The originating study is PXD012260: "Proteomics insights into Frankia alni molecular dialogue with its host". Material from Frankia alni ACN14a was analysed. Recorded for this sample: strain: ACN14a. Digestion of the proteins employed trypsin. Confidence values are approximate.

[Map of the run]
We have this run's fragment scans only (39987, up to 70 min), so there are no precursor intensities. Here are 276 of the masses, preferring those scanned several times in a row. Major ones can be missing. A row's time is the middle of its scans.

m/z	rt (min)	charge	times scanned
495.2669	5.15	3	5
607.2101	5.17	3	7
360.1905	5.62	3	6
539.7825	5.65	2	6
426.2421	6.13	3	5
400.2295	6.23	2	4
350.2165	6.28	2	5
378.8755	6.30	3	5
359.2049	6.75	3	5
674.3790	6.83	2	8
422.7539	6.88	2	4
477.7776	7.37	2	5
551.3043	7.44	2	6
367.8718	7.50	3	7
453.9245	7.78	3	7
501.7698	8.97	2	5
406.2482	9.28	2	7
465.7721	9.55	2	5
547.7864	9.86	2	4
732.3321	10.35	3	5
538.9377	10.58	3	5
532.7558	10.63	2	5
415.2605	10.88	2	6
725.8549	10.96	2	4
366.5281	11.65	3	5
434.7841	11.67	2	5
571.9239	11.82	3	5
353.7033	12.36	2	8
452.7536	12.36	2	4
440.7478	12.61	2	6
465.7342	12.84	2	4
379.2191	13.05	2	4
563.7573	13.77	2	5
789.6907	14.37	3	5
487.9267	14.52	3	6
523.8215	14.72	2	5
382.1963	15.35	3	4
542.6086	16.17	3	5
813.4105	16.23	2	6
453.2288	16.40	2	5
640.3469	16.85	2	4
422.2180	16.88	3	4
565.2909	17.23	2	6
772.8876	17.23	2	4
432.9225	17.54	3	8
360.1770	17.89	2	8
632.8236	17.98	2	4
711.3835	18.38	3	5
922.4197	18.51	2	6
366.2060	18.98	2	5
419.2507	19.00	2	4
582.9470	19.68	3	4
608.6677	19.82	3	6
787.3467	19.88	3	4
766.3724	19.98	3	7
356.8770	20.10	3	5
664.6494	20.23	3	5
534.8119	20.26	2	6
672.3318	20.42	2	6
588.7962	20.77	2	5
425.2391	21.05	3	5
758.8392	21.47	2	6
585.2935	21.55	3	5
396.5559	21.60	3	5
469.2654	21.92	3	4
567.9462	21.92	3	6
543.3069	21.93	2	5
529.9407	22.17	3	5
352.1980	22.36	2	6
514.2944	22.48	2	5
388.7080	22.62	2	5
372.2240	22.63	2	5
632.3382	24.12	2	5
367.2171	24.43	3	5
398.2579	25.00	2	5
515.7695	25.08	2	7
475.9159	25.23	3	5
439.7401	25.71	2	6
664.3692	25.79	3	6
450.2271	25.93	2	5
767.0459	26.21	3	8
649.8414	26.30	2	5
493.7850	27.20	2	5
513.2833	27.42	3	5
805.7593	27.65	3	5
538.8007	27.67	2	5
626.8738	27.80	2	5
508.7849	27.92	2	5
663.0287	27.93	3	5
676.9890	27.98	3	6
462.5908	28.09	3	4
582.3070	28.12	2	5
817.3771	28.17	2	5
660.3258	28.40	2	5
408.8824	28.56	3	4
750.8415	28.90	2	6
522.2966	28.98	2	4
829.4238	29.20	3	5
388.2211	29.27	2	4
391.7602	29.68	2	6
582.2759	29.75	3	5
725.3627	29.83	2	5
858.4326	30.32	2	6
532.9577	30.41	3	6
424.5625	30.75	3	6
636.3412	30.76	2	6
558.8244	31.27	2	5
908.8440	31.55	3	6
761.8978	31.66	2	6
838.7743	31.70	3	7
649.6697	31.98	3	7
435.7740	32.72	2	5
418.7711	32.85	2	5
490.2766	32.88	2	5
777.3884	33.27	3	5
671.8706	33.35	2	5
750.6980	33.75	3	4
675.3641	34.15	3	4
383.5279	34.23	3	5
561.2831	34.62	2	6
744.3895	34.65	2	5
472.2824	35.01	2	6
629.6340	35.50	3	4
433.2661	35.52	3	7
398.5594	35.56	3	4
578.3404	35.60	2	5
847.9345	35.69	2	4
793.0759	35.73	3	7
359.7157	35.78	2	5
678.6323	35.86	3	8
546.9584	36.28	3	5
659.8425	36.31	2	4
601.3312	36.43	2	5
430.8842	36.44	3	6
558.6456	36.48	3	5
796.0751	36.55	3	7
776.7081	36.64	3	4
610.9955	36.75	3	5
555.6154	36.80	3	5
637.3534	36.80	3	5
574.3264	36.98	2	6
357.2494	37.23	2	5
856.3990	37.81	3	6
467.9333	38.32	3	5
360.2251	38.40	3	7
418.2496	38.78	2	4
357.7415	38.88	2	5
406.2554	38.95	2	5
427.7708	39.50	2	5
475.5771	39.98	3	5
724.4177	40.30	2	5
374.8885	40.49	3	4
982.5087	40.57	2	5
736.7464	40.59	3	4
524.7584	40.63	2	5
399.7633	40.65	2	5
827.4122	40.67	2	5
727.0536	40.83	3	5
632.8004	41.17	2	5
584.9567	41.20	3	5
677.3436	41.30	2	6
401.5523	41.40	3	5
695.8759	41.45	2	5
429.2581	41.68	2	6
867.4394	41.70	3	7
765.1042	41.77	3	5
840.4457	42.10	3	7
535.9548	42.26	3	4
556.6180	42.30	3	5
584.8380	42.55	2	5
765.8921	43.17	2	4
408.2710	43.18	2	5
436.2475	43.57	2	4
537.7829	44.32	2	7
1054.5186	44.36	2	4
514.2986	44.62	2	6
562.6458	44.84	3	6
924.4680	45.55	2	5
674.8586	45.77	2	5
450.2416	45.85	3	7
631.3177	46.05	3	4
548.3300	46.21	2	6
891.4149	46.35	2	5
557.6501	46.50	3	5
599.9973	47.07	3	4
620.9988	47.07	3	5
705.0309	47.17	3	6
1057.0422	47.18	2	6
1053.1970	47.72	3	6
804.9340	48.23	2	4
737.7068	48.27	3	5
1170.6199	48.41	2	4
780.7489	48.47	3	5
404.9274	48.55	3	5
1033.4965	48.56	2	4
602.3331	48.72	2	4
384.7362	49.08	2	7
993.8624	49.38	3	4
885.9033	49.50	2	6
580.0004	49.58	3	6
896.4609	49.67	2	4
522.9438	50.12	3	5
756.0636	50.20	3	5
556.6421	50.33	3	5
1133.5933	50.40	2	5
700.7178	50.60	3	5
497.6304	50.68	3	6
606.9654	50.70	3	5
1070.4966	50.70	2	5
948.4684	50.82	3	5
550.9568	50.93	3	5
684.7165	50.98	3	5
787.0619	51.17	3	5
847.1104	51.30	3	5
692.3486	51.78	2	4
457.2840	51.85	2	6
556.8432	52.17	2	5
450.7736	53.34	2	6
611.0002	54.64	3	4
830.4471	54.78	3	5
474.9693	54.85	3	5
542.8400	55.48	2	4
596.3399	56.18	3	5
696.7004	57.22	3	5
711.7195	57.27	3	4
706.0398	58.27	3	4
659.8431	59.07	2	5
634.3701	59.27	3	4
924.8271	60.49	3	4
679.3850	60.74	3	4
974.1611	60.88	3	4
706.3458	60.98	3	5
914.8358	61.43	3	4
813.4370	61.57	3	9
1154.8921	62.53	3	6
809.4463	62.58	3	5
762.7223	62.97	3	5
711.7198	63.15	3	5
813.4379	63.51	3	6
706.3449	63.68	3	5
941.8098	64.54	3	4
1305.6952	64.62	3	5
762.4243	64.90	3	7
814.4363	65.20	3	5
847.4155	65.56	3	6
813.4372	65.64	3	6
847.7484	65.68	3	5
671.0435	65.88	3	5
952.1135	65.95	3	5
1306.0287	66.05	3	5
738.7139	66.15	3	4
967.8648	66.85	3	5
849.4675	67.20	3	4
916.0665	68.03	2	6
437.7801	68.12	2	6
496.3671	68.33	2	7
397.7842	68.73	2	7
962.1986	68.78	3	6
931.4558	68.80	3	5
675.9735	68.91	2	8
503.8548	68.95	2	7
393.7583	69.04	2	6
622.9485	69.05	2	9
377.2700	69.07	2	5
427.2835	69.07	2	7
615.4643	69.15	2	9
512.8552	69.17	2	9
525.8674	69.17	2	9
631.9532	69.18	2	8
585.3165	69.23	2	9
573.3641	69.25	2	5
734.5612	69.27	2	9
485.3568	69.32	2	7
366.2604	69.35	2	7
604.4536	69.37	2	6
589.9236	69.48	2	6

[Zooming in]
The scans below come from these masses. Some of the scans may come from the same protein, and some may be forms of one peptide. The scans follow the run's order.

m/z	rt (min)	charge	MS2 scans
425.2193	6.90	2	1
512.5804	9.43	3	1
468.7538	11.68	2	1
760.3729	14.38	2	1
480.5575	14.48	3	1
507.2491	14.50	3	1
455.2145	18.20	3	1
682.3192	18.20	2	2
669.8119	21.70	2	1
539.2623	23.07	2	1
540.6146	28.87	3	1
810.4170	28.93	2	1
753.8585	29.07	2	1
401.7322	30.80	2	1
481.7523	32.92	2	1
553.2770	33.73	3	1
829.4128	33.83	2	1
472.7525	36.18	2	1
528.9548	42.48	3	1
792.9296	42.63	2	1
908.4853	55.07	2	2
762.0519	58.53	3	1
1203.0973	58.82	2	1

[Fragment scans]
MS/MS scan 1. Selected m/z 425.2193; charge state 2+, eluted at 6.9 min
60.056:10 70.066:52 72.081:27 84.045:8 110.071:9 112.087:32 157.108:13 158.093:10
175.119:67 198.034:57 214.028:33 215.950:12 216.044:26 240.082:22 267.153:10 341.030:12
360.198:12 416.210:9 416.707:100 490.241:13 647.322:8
Marked peaks:
* 84.045 = immonium E-H2O
* 112.087 = immonium R-NH3
* 157.108 = y1-H2O
* 158.093 = y1-NH3
* 175.119 = y1
* 360.198 = y3
* 416.210 = precursor-H2O++
* 416.707 = precursor-NH3++
* 490.241 = b4
Match: RGFEGQR, 85%

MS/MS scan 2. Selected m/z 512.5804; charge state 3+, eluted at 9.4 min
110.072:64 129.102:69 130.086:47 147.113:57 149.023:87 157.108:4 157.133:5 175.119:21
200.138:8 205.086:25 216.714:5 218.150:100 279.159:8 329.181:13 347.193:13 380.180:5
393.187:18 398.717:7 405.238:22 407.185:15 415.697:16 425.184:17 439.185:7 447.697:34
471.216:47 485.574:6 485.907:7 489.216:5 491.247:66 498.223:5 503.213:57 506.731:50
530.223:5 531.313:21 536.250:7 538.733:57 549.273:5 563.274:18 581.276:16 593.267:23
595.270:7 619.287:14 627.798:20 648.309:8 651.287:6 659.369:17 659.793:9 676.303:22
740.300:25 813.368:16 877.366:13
Marked peaks:
* 110.072 = immonium H
* 129.102 = y1-H2O
* 130.086 = y1-NH3
* 147.113 = y1
* 200.138 = y2-H2O
* 218.150 = y2
* 329.181 = y3-H2O
* 347.193 = y3
* 398.717 = y7++
* 439.185 = b7++
* 491.247 = precursor-CH4SO+++
* 503.213 = b8++
* 530.223 = b9-NH3++
* 531.313 = y5
* 536.250 = b4
* 538.733 = b9++
* 593.267 = b5
* 595.270 = b10++
* 651.287 = b11-NH3++
* 659.369 = y6
* 659.793 = b11++
* 676.303 = b6-CH4SO
* 740.300 = b6
* 813.368 = b7-CH4SO
* 877.366 = b7
Match: RYSEGM[+15.9949]HQAIEAK, 99%

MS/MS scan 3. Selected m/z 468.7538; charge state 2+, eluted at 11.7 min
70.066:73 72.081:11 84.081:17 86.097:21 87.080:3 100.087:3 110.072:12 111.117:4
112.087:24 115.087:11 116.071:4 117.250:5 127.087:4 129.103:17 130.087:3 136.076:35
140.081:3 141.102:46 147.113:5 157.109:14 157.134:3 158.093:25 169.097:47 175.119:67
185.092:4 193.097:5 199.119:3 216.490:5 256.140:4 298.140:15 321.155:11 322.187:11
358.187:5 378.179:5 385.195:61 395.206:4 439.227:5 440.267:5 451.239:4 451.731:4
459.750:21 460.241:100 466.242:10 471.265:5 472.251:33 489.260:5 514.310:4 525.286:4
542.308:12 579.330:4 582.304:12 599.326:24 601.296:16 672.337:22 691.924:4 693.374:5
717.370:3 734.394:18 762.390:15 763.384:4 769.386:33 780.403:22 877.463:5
Marked peaks:
* 86.097 = immonium L/I
* 112.087 = immonium R-NH3
* 136.076 = immonium Y
* 157.109 = y1-H2O
* 158.093 = y1-NH3
* 175.119 = y1
* 321.155 = y2-NH3
* 358.187 = b3
* 378.179 = y3-NH3
* 395.206 = y3
* 459.750 = precursor-H2O++
* 460.241 = precursor-NH3++
* 466.242 = y4
* 471.265 = b4
* 514.310 = a5
* 525.286 = b5-NH3
* 542.308 = b5
* 579.330 = y5
* 582.304 = b6-NH3
* 599.326 = b6
* 693.374 = y6
* 734.394 = a7
* 762.390 = b7
* 763.384 = y7-NH3
* 780.403 = y7
Match: RSNLAGYR, 99%

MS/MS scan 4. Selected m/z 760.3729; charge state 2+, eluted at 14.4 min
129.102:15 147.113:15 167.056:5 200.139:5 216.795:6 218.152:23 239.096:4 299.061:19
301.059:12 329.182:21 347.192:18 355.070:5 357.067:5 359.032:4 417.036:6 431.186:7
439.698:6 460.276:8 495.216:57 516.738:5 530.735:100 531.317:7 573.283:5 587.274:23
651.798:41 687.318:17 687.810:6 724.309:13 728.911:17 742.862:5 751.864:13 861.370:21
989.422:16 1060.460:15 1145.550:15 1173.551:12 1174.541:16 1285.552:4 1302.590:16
Relative to scan 2, this peptide measures about 15.99 Da lighter. The peaks in common include scan 2's y1, y2, y3 and y5. Shifted by that mass, divided by the ion's charge: that scan's b6 to 724.309, b7 to 861.370, b7++ to 431.186, b8++ to 495.216, b9++ to 530.735.
Marked peaks:
* 129.102 = y1-H2O
* 147.113 = y1
* 200.139 = y2-H2O
* 218.152 = y2
* 329.182 = y3-H2O
* 347.192 = y3
* 431.186 = b7++
* 460.276 = y4
* 495.216 = b8++
* 530.735 = b9++
* 531.317 = y5
* 587.274 = b10++
* 651.798 = b11++
* 687.318 = b12++
* 724.309 = b6
* 861.370 = b7
* 989.422 = b8
* 1060.460 = b9
* 1145.550 = a10
* 1173.551 = b10
* 1285.552 = b11-NH3
* 1302.590 = b11
Match: RYSEGMHQAIEAK, 99%

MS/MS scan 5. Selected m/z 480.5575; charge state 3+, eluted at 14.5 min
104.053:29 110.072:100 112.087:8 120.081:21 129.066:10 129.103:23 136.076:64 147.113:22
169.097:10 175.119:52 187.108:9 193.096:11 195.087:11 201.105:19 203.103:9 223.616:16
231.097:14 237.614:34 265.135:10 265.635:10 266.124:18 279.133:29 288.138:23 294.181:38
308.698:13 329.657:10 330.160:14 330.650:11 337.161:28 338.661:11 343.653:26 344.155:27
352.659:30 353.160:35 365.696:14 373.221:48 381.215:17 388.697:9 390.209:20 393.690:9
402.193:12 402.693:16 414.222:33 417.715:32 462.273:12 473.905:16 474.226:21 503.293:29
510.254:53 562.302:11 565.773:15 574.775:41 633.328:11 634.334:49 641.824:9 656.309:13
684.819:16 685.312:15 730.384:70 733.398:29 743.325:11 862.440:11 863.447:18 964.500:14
Marked peaks:
* 112.087 = immonium R-NH3
* 129.066 = b2
* 136.076 = immonium Y
* 175.119 = y1
* 417.715 = y7++
* 510.254 = y9++
* 565.773 = y10-H2O++
* 574.775 = y10++
* 656.309 = y11++
* 684.819 = y12++
Match: AGYEGQPGYEGRR, 85%
Further peaks fit a co-eluting peptide: HGAAHTEVMITNR, charge 3, m/z 479.57; its peaks: b2 195.087, b3 266.124, b4 337.161, y3 390.209, y4 503.293, y5 634.334, y6 733.398, y7 862.440

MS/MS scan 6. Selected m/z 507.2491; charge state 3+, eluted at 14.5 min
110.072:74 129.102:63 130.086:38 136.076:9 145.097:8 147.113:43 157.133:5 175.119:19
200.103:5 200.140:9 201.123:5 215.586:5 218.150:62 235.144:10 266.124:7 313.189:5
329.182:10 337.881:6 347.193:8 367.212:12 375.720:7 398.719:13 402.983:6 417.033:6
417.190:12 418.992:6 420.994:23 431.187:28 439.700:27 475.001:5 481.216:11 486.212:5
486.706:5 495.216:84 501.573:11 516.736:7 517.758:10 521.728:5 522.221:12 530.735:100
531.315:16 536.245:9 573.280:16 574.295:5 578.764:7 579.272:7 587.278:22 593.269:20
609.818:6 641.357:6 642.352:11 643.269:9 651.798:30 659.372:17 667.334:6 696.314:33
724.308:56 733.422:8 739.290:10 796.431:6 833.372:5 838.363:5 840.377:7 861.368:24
Same neutral mass as scan 4, in a different charge state and at about the same time. Shared peaks include that scan's b8++, b9++, b10++, b11++, y1, y2, y3 and y5.
Marked peaks:
* 110.072 = immonium H
* 129.102 = y1-H2O
* 130.086 = y1-NH3
* 136.076 = immonium Y
* 147.113 = y1
* 200.103 = int(QA)
* 200.140 = y2-H2O
* 201.123 = y2-NH3
* 218.150 = y2
* 266.124 = int(HQ)
* 313.189 = int(QAI)
* 329.182 = y3-H2O
* 347.193 = y3
* 398.719 = y7++
* 431.187 = b7++
* 486.212 = b8-H2O++
* 486.706 = b8-NH3++
* 495.216 = b8++
* 501.573 = precursor-NH3+++
* 521.728 = b9-H2O++
* 522.221 = b9-NH3++
* 530.735 = b9++
* 531.315 = y5
* 536.245 = b4
* 578.764 = b10-NH3++
* 587.278 = b10++
* 593.269 = b5
* 641.357 = y6-H2O
* 642.352 = y6-NH3
* 651.798 = b11++
* 659.372 = y6
* 696.314 = a6
* 724.308 = b6
* 796.431 = y7
* 833.372 = a7
* 861.368 = b7
Match: RYSEGMHQAIEAK, 99%

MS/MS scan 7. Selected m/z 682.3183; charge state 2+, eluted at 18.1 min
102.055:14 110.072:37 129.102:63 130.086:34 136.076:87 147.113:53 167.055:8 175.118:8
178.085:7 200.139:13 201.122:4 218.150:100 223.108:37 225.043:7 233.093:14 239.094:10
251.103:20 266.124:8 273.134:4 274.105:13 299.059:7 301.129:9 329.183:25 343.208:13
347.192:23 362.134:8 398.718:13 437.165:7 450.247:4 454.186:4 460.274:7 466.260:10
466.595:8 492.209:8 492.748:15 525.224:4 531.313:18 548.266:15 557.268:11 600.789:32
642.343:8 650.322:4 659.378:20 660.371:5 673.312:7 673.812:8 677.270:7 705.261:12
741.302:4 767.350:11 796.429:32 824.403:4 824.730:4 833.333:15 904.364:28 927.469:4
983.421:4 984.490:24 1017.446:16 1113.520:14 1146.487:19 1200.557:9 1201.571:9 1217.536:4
Relative to scan 6, the neutral mass is about 156.10 Da lighter. Recurring here: that scan's y1, y2, y3, y5, y6, y7 and y7++. Moved by the same mass: scan 6's b5 to 437.165 (b4 here), b7 to 705.261 (b6 here).
Marked peaks:
* 102.055 = immonium E
* 110.072 = immonium H
* 129.102 = y1-H2O
* 130.086 = y1-NH3
* 136.076 = immonium Y
* 147.113 = y1
* 200.139 = y2-H2O
* 201.122 = y2-NH3
* 218.150 = y2
* 223.108 = a2
* 233.093 = b2-H2O
* 251.103 = b2
* 266.124 = int(HQ)
* 274.105 = int(SEG)
* 329.183 = y3-H2O
* 347.192 = y3
* 362.134 = b3-H2O
* 398.718 = y7++
* 437.165 = b4
* 450.247 = int(HQAI)
* 454.186 = int(GMHQ)
* 460.274 = y4
* 492.748 = y9++
* 531.313 = y5
* 548.266 = y10-H2O++
* 557.268 = y10++
* 600.789 = y11++
* 642.343 = y6-NH3
* 659.378 = y6
* 673.312 = precursor-H2O++
* 673.812 = precursor-NH3++
* 677.270 = a6
* 705.261 = b6
* 796.429 = y7
* 833.333 = b7
* 904.364 = b8
* 927.469 = y8
* 984.490 = y9
* 1017.446 = b9
* 1113.520 = y10
* 1146.487 = b10
* 1200.557 = y11
* 1217.536 = b11
Match: YSEGMHQAIEAK, 99%

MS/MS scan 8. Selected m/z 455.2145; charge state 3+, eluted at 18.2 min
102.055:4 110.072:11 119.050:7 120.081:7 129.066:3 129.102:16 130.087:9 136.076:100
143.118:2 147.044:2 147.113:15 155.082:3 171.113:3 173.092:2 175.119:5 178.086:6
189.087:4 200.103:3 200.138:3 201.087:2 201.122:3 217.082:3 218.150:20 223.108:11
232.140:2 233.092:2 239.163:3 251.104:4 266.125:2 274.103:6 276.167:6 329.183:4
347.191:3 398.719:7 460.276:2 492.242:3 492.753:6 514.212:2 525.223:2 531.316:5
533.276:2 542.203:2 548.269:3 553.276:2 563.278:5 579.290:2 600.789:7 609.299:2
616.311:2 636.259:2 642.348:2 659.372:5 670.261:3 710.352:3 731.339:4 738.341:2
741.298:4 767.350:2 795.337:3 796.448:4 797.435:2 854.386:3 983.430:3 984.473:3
The same neutral mass as scan 7, in a different charge state and at about the same time. Shared peaks include scan 7's y2, y3, y4, y5, y6, y7++, y9++ and y11++.
Marked peaks:
* 102.055 = immonium E
* 110.072 = immonium H
* 129.102 = y1-H2O
* 130.087 = y1-NH3
* 136.076 = immonium Y
* 147.113 = y1
* 173.092 = int(EA-CO)
* 189.087 = int(SE-CO)
* 200.103 = int(QA)
* 200.138 = y2-H2O
* 201.087 = int(EA)
* 201.122 = y2-NH3
* 217.082 = int(SE)
* 218.150 = y2
* 223.108 = a2
* 233.092 = b2-H2O
* 251.104 = b2
* 266.125 = int(HQ)
* 274.103 = int(SEG)
* 329.183 = y3-H2O
* 347.191 = y3
* 398.719 = y7++
* 460.276 = y4
* 492.753 = y9++
* 531.316 = y5
* 548.269 = y10-H2O++
* 600.789 = y11++
* 642.348 = y6-NH3
* 659.372 = y6
Match: YSEGMHQAIEAK, 99%

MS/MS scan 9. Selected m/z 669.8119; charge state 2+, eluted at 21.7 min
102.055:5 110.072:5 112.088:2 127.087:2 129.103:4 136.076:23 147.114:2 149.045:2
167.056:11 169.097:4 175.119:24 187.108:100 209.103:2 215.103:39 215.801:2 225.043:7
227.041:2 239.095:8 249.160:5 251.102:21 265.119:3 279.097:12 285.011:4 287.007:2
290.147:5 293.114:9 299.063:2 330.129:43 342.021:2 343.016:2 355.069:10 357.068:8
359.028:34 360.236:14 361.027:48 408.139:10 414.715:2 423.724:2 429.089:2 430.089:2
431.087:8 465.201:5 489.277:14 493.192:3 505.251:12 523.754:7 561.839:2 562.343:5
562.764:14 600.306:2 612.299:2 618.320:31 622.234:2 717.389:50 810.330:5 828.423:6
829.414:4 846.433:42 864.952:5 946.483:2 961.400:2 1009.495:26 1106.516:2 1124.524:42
Marked peaks:
* 102.055 = immonium E
* 112.088 = immonium R-NH3
* 136.076 = immonium Y
* 175.119 = y1
* 187.108 = a2
* 215.103 = b2
* 251.102 = int(DY-CO)
* 265.119 = int(YE-CO)
* 279.097 = int(DY)
* 293.114 = int(YE)
* 330.129 = b3
* 360.236 = y3
* 408.139 = int(DYE)
* 414.715 = y7-H2O++
* 423.724 = y7++
* 465.201 = a4
* 489.277 = y4
* 493.192 = b4
* 505.251 = y8++
* 562.764 = y9++
* 600.306 = y5-H2O
* 612.299 = y10++
* 618.320 = y5
* 622.234 = b5
* 717.389 = y6
* 828.423 = y7-H2O
* 846.433 = y7
* 1009.495 = y8
* 1106.516 = y9-H2O
* 1124.524 = y9
Match: DVDYEVEEGKR, 99%

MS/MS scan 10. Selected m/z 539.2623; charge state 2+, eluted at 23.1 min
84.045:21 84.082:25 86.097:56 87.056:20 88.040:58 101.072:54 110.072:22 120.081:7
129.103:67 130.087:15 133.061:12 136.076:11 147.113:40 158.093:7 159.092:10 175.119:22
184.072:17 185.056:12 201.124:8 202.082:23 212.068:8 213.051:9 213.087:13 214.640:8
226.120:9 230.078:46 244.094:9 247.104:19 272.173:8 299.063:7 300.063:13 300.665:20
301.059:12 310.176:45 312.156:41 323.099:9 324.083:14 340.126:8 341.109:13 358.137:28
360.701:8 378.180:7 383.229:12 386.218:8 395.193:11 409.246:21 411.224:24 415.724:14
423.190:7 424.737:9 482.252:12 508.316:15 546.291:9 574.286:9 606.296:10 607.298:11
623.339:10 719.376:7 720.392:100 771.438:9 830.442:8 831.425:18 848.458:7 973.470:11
Marked peaks:
* 84.045 = immonium Q-NH3
* 84.082 = immonium K-NH3
* 87.056 = a1
* 88.040 = immonium D
* 101.072 = immonium Q
* 129.103 = y1-H2O
* 130.087 = y1-NH3
* 136.076 = immonium Y
* 147.113 = y1
* 202.082 = a2
* 212.068 = b2-H2O
* 213.051 = b2-NH3
* 213.087 = int(PD)
* 226.120 = int(QP)
* 230.078 = b2
* 244.094 = int(DQ)
* 310.176 = y2
* 312.156 = int(PDV)
* 340.126 = b3-H2O
* 341.109 = b3-NH3
* 358.137 = b3
* 360.701 = y6++
* 409.246 = y3
* 411.224 = int(PDVV)
* 415.724 = y7-H2O++
* 424.737 = y7++
* 508.316 = y4
* 574.286 = int(PDVVY)
* 623.339 = y5
* 720.392 = y6
* 830.442 = y7-H2O
* 831.425 = y7-NH3
* 848.458 = y7
Match: NDQPDVVYK, 99%

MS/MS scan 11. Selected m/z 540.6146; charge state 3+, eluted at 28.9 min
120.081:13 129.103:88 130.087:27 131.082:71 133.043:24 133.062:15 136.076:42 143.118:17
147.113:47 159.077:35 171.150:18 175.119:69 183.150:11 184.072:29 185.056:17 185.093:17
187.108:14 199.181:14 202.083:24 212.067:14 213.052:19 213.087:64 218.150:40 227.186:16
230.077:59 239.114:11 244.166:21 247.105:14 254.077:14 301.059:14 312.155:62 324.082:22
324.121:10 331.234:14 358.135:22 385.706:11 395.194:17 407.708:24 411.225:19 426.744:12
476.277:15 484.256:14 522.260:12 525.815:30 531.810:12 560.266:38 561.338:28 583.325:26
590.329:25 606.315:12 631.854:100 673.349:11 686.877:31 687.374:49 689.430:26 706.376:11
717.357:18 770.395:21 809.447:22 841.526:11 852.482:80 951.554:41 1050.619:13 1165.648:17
Compared with scan 10, the neutral mass is about 542.31 Da heavier. The peaks in common include that scan's b2, b3 and y1. Moved by the same mass, divided by the ion's charge: that scan's y2 to 852.482 (y7 here), y3 to 951.554 (y8 here), y4 to 1050.619 (y9 here), y5 to 1165.648 (y10 here), y6++ to 631.854 (y11++ here).
Marked peaks:
* 129.103 = y1-H2O
* 130.087 = y1-NH3
* 136.076 = immonium Y
* 147.113 = y1
* 185.093 = int(PD-CO)
* 202.083 = a2
* 212.067 = b2-H2O
* 213.052 = b2-NH3
* 213.087 = int(PD)
* 218.150 = y2
* 230.077 = b2
* 312.155 = int(PDV)
* 331.234 = y3
* 358.135 = b3
* 411.225 = int(PDVV)
* 426.744 = y7++
* 476.277 = y8++
* 522.260 = int(YKTE)
* 525.815 = y9++
* 583.325 = y10++
* 631.854 = y11++
* 686.877 = y12-H2O++
* 687.374 = y12-NH3++
* 852.482 = y7
* 951.554 = y8
* 1050.619 = y9
* 1165.648 = y10
Match: NDQPDVVYKTEIAK, 99%

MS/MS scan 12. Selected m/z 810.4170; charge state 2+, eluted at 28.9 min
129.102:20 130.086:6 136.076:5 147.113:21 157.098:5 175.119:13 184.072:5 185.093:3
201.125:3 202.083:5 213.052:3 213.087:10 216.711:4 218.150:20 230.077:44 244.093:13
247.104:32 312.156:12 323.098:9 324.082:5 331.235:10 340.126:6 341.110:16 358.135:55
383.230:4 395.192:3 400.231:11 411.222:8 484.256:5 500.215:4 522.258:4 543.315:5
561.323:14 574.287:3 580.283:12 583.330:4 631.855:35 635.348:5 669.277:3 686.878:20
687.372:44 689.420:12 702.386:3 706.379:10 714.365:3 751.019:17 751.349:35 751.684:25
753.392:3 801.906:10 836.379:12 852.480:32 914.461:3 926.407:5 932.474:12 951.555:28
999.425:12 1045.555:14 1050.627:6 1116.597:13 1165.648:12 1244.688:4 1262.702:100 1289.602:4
Same neutral mass as scan 11, at another charge and at about the same time. Recurring here: scan 11's y2, y3, y7, y8, y9, y10, y10++ and y11++.
Marked peaks:
* 129.102 = y1-H2O
* 130.086 = y1-NH3
* 136.076 = immonium Y
* 147.113 = y1
* 185.093 = int(PD-CO)
* 201.125 = y2-NH3
* 202.083 = a2
* 213.052 = b2-NH3
* 213.087 = int(PD)
* 218.150 = y2
* 230.077 = b2
* 244.093 = int(DQ)
* 312.156 = int(PDV)
* 331.235 = y3
* 340.126 = b3-H2O
* 341.110 = b3-NH3
* 358.135 = b3
* 411.222 = int(PDVV)
* 522.258 = int(YKTE)
* 543.315 = y5-H2O
* 561.323 = y5
* 574.287 = int(PDVVY)
* 583.330 = y10++
* 631.855 = y11++
* 669.277 = b6
* 686.878 = y12-H2O++
* 687.372 = y12-NH3++
* 689.420 = y6
* 702.386 = int(PDVVYK)
* 753.392 = y13++
* 801.906 = precursor-NH3++
* 852.480 = y7
* 951.555 = y8
* 1050.627 = y9
* 1165.648 = y10
* 1244.688 = y11-H2O
* 1262.702 = y11
* 1289.602 = b11
Match: NDQPDVVYKTEIAK, 99%

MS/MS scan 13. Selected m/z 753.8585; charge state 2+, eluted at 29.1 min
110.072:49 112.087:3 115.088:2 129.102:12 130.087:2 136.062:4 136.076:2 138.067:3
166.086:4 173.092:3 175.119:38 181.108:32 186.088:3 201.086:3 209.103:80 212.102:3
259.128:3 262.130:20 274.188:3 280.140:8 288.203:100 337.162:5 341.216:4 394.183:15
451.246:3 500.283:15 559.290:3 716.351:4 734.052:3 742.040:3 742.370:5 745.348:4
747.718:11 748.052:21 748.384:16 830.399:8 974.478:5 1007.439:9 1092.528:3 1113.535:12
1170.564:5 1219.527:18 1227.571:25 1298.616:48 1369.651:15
Marked peaks:
* 110.072 = immonium H
* 112.087 = immonium R-NH3
* 175.119 = y1
* 181.108 = a2
* 186.088 = int(AGG)
* 209.103 = b2
* 212.102 = int(GGP)
* 262.130 = b3-H2O
* 280.140 = b3
* 288.203 = y2
* 337.162 = b4
* 394.183 = b5
* 500.283 = y4
* 716.351 = y6
* 745.348 = precursor-NH3++
* 830.399 = y7
* 1007.439 = b10
* 1113.535 = y9
* 1170.564 = y10
* 1219.527 = b12
* 1227.571 = y11
* 1298.616 = y12
* 1369.651 = y13
Match: HAAGGPWNSEPDIR, 99%

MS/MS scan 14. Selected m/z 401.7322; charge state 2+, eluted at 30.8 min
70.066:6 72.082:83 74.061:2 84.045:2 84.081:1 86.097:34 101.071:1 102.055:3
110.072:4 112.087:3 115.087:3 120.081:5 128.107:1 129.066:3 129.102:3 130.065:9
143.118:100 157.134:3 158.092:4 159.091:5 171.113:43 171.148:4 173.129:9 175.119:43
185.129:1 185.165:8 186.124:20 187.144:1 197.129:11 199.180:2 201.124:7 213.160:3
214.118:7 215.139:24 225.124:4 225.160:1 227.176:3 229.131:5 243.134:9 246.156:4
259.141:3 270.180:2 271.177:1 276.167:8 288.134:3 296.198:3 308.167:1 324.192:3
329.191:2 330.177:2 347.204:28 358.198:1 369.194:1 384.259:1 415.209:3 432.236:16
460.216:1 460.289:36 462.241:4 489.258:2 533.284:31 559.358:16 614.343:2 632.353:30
Marked peaks:
* 72.082 = immonium V
* 74.061 = immonium T
* 112.087 = immonium R-NH3
* 143.118 = a2
* 158.092 = y1-NH3
* 159.091 = immonium W
* 171.113 = b2
* 173.129 = int(VT-CO)
* 175.119 = y1
* 201.124 = int(VT)
* 229.131 = y2-NH3
* 246.156 = y2
* 270.180 = b3
* 288.134 = int(TW)
* 308.167 = y5-NH3++
* 415.209 = y3-NH3
* 432.236 = y3
* 533.284 = y4
* 614.343 = y5-H2O
* 632.353 = y5
Match: AVVTWAR, 99%

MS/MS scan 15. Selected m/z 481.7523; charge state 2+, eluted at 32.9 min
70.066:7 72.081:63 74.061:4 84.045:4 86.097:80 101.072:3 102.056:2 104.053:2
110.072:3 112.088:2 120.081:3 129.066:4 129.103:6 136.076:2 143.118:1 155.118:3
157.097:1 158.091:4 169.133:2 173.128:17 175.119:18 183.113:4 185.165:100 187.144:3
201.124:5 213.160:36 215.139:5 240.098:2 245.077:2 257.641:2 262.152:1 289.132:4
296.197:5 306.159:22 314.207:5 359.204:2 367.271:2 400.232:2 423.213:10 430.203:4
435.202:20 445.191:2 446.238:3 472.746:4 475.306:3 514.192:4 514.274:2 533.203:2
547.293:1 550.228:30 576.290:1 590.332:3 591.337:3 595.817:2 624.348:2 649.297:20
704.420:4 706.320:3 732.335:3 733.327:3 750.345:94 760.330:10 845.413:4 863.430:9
Marked peaks:
* 72.081 = immonium V
* 74.061 = immonium T
* 84.045 = immonium E-H2O
* 86.097 = immonium L/I
* 102.056 = immonium E
* 104.053 = immonium M
* 112.088 = immonium R-NH3
* 158.091 = y1-NH3
* 173.128 = int(TV-CO)
* 175.119 = y1
* 183.113 = int(TV-H2O)
* 185.165 = a2
* 187.144 = int(LT-CO)
* 201.124 = int(TV)
* 213.160 = b2
* 215.139 = int(LT)
* 245.077 = int(DE)
* 289.132 = y2-NH3
* 296.197 = b3-H2O
* 306.159 = y2
* 314.207 = b3
* 423.213 = y7-H2O++
* 435.202 = y3
* 445.191 = int(TVDE)
* 472.746 = precursor-H2O++
* 533.203 = y4-NH3
* 550.228 = y4
* 649.297 = y5
* 732.335 = y6-H2O
* 750.345 = y6
* 845.413 = y7-H2O
* 863.430 = y7
Match: VLTVDEMR, 99%

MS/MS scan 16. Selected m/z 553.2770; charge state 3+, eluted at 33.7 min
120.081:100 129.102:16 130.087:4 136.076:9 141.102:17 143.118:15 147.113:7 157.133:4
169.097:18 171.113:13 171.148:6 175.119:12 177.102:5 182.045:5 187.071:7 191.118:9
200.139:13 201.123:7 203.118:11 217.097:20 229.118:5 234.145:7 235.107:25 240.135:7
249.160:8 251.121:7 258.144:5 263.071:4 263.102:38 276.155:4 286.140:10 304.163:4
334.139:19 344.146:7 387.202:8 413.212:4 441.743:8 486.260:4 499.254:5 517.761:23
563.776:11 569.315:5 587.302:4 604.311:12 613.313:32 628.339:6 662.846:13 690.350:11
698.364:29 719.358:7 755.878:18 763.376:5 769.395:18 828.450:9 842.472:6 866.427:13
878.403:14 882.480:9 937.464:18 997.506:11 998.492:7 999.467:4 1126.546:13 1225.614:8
Marked peaks:
* 120.081 = immonium F
* 129.102 = y1-H2O
* 130.087 = y1-NH3
* 143.118 = int(AV-CO)
* 147.113 = y1
* 171.113 = int(AV)
* 187.071 = int(DA)
* 201.123 = int(VE-CO)
* 229.118 = int(VE)
* 235.107 = a2
* 258.144 = y2-H2O
* 263.102 = b2
* 276.155 = y2
* 286.140 = int(DAV)
* 334.139 = b3
* 344.146 = int(VED)
* 413.212 = y3
* 441.743 = y7++
* 499.254 = y8++
* 563.776 = y9++
* 569.315 = y4
* 604.311 = y10-H2O++
* 613.313 = y10++
* 662.846 = y11++
* 698.364 = y5
* 755.878 = y13++
* 769.395 = y6
* 882.480 = y7
* 997.506 = y8
* 1126.546 = y9
* 1225.614 = y10
Match: FDAVVEDIAERHEK, 99%

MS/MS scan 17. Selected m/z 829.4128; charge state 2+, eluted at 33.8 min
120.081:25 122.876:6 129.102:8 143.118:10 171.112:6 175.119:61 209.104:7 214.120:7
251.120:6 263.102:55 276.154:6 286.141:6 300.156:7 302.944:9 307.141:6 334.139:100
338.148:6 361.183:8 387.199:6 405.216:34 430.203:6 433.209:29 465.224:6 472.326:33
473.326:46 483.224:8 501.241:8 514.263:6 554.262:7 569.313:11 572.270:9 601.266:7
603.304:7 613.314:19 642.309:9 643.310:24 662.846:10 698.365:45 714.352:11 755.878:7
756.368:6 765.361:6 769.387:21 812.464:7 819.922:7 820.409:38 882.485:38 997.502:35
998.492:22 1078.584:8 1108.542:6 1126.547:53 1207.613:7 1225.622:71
Same neutral mass as scan 16, in a different charge state and at about the same time. Recurring here: scan 16's y6, y7, y8, y9, y10, y10++, y11++ and y13++.
Marked peaks:
* 120.081 = immonium F
* 129.102 = y1-H2O
* 143.118 = int(AV-CO)
* 171.112 = int(AV)
* 263.102 = b2
* 276.154 = y2
* 286.141 = int(DAV)
* 300.156 = int(DIA)
* 334.139 = b3
* 405.216 = a4
* 433.209 = b4
* 514.263 = b5-H2O
* 569.313 = y4
* 613.314 = y10++
* 643.310 = b6-H2O
* 662.846 = y11++
* 698.365 = y5
* 755.878 = y13++
* 756.368 = b13++
* 769.387 = y6
* 820.409 = precursor-H2O++
* 882.485 = y7
* 997.502 = y8
* 1108.542 = y9-H2O
* 1126.547 = y9
* 1207.613 = y10-H2O
* 1225.622 = y10
Match: FDAVVEDIAERHEK, 99%

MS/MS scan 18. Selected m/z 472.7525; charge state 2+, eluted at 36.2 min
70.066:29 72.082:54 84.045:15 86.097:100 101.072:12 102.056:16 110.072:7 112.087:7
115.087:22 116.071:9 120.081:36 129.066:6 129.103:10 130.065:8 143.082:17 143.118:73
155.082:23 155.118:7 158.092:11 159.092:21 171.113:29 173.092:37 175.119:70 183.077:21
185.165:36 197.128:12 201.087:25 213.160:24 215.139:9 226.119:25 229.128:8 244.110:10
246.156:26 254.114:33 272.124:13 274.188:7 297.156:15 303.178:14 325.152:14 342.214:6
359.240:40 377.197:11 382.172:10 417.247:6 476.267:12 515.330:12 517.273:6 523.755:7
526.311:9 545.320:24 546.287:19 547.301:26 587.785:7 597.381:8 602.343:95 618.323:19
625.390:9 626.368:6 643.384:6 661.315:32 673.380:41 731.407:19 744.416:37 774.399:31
Marked peaks:
* 84.045 = immonium E-H2O
* 86.097 = immonium L/I
* 101.072 = int(AG-CO)
* 102.056 = a1
* 112.087 = immonium R-NH3
* 115.087 = int(AA-CO)
* 129.066 = int(AG)
* 143.082 = int(AA)
* 158.092 = y1-NH3
* 159.092 = immonium W
* 173.092 = a2
* 175.119 = y1
* 183.077 = b2-H2O
* 201.087 = b2
* 229.128 = y2-NH3
* 244.110 = int(GW)
* 246.156 = y2
* 254.114 = b3-H2O
* 272.124 = b3
* 325.152 = b4-H2O
* 342.214 = y3-NH3
* 359.240 = y3
* 382.172 = b5-H2O
* 545.320 = y4
* 602.343 = y5
* 673.380 = y6
* 744.416 = y7
Match: EAAAGWLAR, 99%

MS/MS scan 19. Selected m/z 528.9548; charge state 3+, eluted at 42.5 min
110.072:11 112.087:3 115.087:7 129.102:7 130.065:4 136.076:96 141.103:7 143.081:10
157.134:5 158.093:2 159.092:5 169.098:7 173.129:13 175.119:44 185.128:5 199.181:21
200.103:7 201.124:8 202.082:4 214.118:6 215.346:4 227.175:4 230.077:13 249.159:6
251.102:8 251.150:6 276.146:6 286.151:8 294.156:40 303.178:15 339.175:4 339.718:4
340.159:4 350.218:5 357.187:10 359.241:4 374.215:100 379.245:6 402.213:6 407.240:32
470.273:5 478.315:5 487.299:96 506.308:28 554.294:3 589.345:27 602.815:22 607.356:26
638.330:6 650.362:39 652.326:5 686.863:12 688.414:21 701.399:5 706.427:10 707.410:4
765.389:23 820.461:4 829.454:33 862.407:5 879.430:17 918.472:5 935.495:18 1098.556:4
Marked peaks:
* 110.072 = immonium H
* 112.087 = immonium R-NH3
* 129.102 = a2
* 136.076 = immonium Y
* 157.134 = int(LA-CO)
* 158.093 = y1-NH3
* 173.129 = int(VT-CO)
* 175.119 = y1
* 185.128 = int(LA)
* 200.103 = int(AQ)
* 201.124 = int(VT)
* 202.082 = int(ND-CO)
* 214.118 = int(VN)
* 230.077 = int(ND)
* 251.150 = int(HI)
* 276.146 = b3-H2O
* 286.151 = y2-NH3
* 294.156 = b3
* 303.178 = y2
* 350.218 = int(VHI)
* 357.187 = y3-NH3
* 374.215 = y3
* 379.245 = a4
* 407.240 = b4
* 470.273 = y4-NH3
* 478.315 = a5
* 487.299 = y4
* 506.308 = b5
* 589.345 = b6-H2O
* 607.356 = b6
* 650.362 = y5
* 688.414 = b7-H2O
* 706.427 = b7
* 765.389 = y6
* 820.461 = b8
* 862.407 = y7-NH3
* 879.430 = y7
* 918.472 = b9-NH3
* 935.495 = b9
* 1098.556 = b10
Match: GVHIVTVNDYLAQR, 99%

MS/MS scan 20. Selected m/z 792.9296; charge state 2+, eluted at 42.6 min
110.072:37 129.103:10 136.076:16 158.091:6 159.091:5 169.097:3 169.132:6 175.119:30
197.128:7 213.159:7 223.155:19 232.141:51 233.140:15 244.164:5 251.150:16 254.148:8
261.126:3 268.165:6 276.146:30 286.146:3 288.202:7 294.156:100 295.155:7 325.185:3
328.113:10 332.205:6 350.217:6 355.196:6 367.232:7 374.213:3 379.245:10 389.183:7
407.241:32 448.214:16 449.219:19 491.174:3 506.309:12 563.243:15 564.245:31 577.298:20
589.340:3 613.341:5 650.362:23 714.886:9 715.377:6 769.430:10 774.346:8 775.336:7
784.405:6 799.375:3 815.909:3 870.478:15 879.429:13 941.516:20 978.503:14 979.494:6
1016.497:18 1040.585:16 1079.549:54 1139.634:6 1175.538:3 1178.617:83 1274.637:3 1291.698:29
The same neutral mass as scan 19, in a different charge state and at about the same time. The peaks in common include scan 19's b3, b4, b5, y1, y3, y5 and y7.
Marked peaks:
* 110.072 = immonium H
* 129.103 = a2
* 136.076 = immonium Y
* 158.091 = y1-NH3
* 175.119 = y1
* 213.159 = int(IV)
* 223.155 = int(HI-CO)
* 251.150 = int(HI)
* 276.146 = b3-H2O
* 294.156 = b3
* 350.217 = int(VHI)
* 374.213 = y3
* 379.245 = a4
* 407.241 = b4
* 506.309 = b5
* 589.340 = b6-H2O
* 650.362 = y5
* 714.886 = y12++
* 879.429 = y7
* 978.503 = y8
* 1079.549 = y9
* 1178.617 = y10
* 1291.698 = y11
Match: GVHIVTVNDYLAQR, 99%
Further peaks fit a co-eluting peptide: M[+15.9949]LQQETPDDYVVATGVTHSIR, charge 3, m/z 792.72; its peaks: b2 261.126, y2 288.202, b3 389.183, y5 613.341, y7 769.430, y8 870.478, y9 941.516, y10 1040.585

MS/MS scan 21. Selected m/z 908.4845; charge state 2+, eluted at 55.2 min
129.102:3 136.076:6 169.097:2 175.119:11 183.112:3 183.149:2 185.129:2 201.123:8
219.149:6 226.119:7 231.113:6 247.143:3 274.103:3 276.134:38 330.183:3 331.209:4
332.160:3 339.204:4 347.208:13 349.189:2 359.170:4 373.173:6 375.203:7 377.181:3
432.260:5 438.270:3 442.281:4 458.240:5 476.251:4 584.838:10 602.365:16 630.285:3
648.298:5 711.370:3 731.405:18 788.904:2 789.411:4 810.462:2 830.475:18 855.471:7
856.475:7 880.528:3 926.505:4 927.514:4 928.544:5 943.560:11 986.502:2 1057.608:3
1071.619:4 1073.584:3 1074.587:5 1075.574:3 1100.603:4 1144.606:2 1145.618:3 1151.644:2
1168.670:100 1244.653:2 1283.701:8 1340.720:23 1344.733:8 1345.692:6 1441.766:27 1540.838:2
Marked peaks:
* 175.119 = y1
* 183.112 = int(VT-H2O)
* 201.123 = int(VT)
* 219.149 = int(FV-CO)
* 226.119 = int(PQ)
* 247.143 = int(FV)
* 274.103 = int(TGD)
* 276.134 = b3
* 331.209 = y3
* 339.204 = int(PQL)
* 347.208 = a4
* 375.203 = b4
* 432.260 = y4
* 438.270 = int(PQLV)
* 458.240 = b5-H2O
* 476.251 = b5
* 584.838 = y11++
* 602.365 = y6
* 630.285 = b7-H2O
* 648.298 = b7
* 731.405 = y7
* 830.475 = y8
* 943.560 = y9
* 986.502 = b10
* 1071.619 = y10
* 1151.644 = y11-NH3
* 1168.670 = y11
* 1283.701 = y12
* 1340.720 = y13
* 1441.766 = y14
* 1540.838 = y15
Match: AGFVTGDPQLVEGLTGVR, 99%
Further peaks fit a co-eluting peptide: LGSDVPFPLTGGTALGTGR, charge 2, m/z 908.49; its peaks: b4 373.173, b9 926.505, y12 1100.603, y14 1344.733

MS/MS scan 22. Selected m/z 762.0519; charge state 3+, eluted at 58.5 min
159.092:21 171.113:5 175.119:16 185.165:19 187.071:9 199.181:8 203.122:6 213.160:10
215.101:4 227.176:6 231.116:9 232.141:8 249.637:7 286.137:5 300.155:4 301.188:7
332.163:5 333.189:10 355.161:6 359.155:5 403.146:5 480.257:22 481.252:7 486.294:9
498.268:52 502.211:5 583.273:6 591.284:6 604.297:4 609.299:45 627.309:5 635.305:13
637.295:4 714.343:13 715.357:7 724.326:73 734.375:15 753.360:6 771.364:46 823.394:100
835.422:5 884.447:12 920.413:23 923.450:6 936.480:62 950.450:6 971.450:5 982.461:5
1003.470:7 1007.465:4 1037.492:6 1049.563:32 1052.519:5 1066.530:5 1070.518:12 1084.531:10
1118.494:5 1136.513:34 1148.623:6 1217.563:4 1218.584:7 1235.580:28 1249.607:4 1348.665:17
Marked peaks:
* 175.119 = y1
* 185.165 = int(IV-CO)
* 187.071 = int(GE)
* 199.181 = int(LI-CO)
* 213.160 = int(IV)
* 215.101 = int(VD)
* 227.176 = int(LI)
* 232.141 = y2
* 333.189 = y3
* 359.155 = b3
* 403.146 = int(TDGE)
* 480.257 = y4
* 591.284 = y5-H2O
* 609.299 = y5
* 635.305 = b5
* 724.326 = y6
* 734.375 = b6
* 823.394 = y7
* 835.422 = b7
* 936.480 = y8
* 950.450 = b8
* 1007.465 = b9
* 1049.563 = y9
* 1118.494 = b10-H2O
* 1136.513 = b10
* 1148.623 = y10
* 1217.563 = b11-H2O
* 1235.580 = b11
* 1348.665 = b12
Match: DKDYIVTDGEVLIVDEFTGR, 99%

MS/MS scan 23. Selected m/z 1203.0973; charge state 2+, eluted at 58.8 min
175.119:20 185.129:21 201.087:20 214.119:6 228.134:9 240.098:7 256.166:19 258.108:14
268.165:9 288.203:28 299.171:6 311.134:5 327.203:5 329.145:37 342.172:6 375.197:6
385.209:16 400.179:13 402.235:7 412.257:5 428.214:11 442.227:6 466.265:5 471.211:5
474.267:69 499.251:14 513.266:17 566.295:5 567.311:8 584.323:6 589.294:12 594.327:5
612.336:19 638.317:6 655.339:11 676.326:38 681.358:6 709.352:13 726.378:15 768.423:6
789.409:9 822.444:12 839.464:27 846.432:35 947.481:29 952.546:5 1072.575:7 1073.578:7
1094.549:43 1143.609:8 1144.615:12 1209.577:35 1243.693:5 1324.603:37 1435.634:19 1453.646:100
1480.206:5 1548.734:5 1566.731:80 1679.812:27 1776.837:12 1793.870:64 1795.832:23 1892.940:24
Marked peaks:
* 175.119 = y1
* 185.129 = b2
* 201.087 = int(AE)
* 214.119 = int(VN)
* 228.134 = int(QV)
* 240.098 = int(EQ-H2O)
* 256.166 = b3
* 258.108 = int(EQ)
* 288.203 = y2
* 311.134 = int(AEQ-H2O)
* 327.203 = int(VNL)
* 329.145 = int(AEQ)
* 385.209 = b4
* 428.214 = int(AEQV)
* 442.227 = int(IAEQ)
* 474.267 = y4
* 513.266 = b5
* 589.294 = y5
* 594.327 = b6-H2O
* 612.336 = b6
* 676.326 = y6
* 709.352 = b7-NH3
* 726.378 = b7
* 789.409 = y7
* 822.444 = b8-NH3
* 839.464 = b8
* 846.432 = y8
* 947.481 = y9
* 952.546 = b9
* 1094.549 = y10
* 1209.577 = y11
* 1324.603 = y12
* 1435.634 = y13-H2O
* 1453.646 = y13
* 1566.731 = y14
* 1679.812 = y15
* 1776.837 = y16-NH3
* 1793.870 = y16
* 1892.940 = y17
Match: AIAEQVNLIEDDFTGLSDGELR, 99%

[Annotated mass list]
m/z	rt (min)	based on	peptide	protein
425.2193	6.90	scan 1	RGFEGQR	dapC
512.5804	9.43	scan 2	RYSEGM[+15.9949]HQAIEAK	secA
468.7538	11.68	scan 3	RSNLAGYR	dapC
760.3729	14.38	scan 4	RYSEGMHQAIEAK	secA
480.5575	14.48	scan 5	AGYEGQPGYEGRR	dapC
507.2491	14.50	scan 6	RYSEGMHQAIEAK	secA
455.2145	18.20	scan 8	YSEGMHQAIEAK	secA
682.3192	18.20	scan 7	YSEGMHQAIEAK	secA
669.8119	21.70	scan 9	DVDYEVEEGKR	secA
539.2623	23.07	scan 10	NDQPDVVYK	secA
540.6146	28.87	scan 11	NDQPDVVYKTEIAK	secA
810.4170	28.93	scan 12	NDQPDVVYKTEIAK	secA
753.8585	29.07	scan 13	HAAGGPWNSEPDIR	dapC
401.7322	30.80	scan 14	AVVTWAR	dapC
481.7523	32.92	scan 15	VLTVDEMR	dapC
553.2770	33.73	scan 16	FDAVVEDIAERHEK	secA
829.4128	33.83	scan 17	FDAVVEDIAERHEK	secA
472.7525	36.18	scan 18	EAAAGWLAR	dapC
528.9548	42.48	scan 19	GVHIVTVNDYLAQR	secA
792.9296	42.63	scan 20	GVHIVTVNDYLAQR	secA
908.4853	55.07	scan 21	AGFVTGDPQLVEGLTGVR	dapC
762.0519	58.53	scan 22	DKDYIVTDGEVLIVDEFTGR	secA
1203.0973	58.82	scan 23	AIAEQVNLIEDDFTGLSDGELR	secA

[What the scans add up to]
- Scans 1, 3, 5, 13, 14, 15, 18 and 21: 8 peptides of Aminotransferase (dapC, Q0RCS6). These scans cover residues 65-73, 153-167, 213-238, 488-506 and 579-592 of its 592 residues.
- Scans 2, 4, 6, 7, 8, 9, 10, 11, 12, 16, 17, 19, 20, 22 and 23: 9 peptides of Protein translocase subunit SecA (secA, Q0RR55). These scans cover residues 20-41, 123-136, 247-257, 303-322, 328-340 and 401-428 of its 987 residues.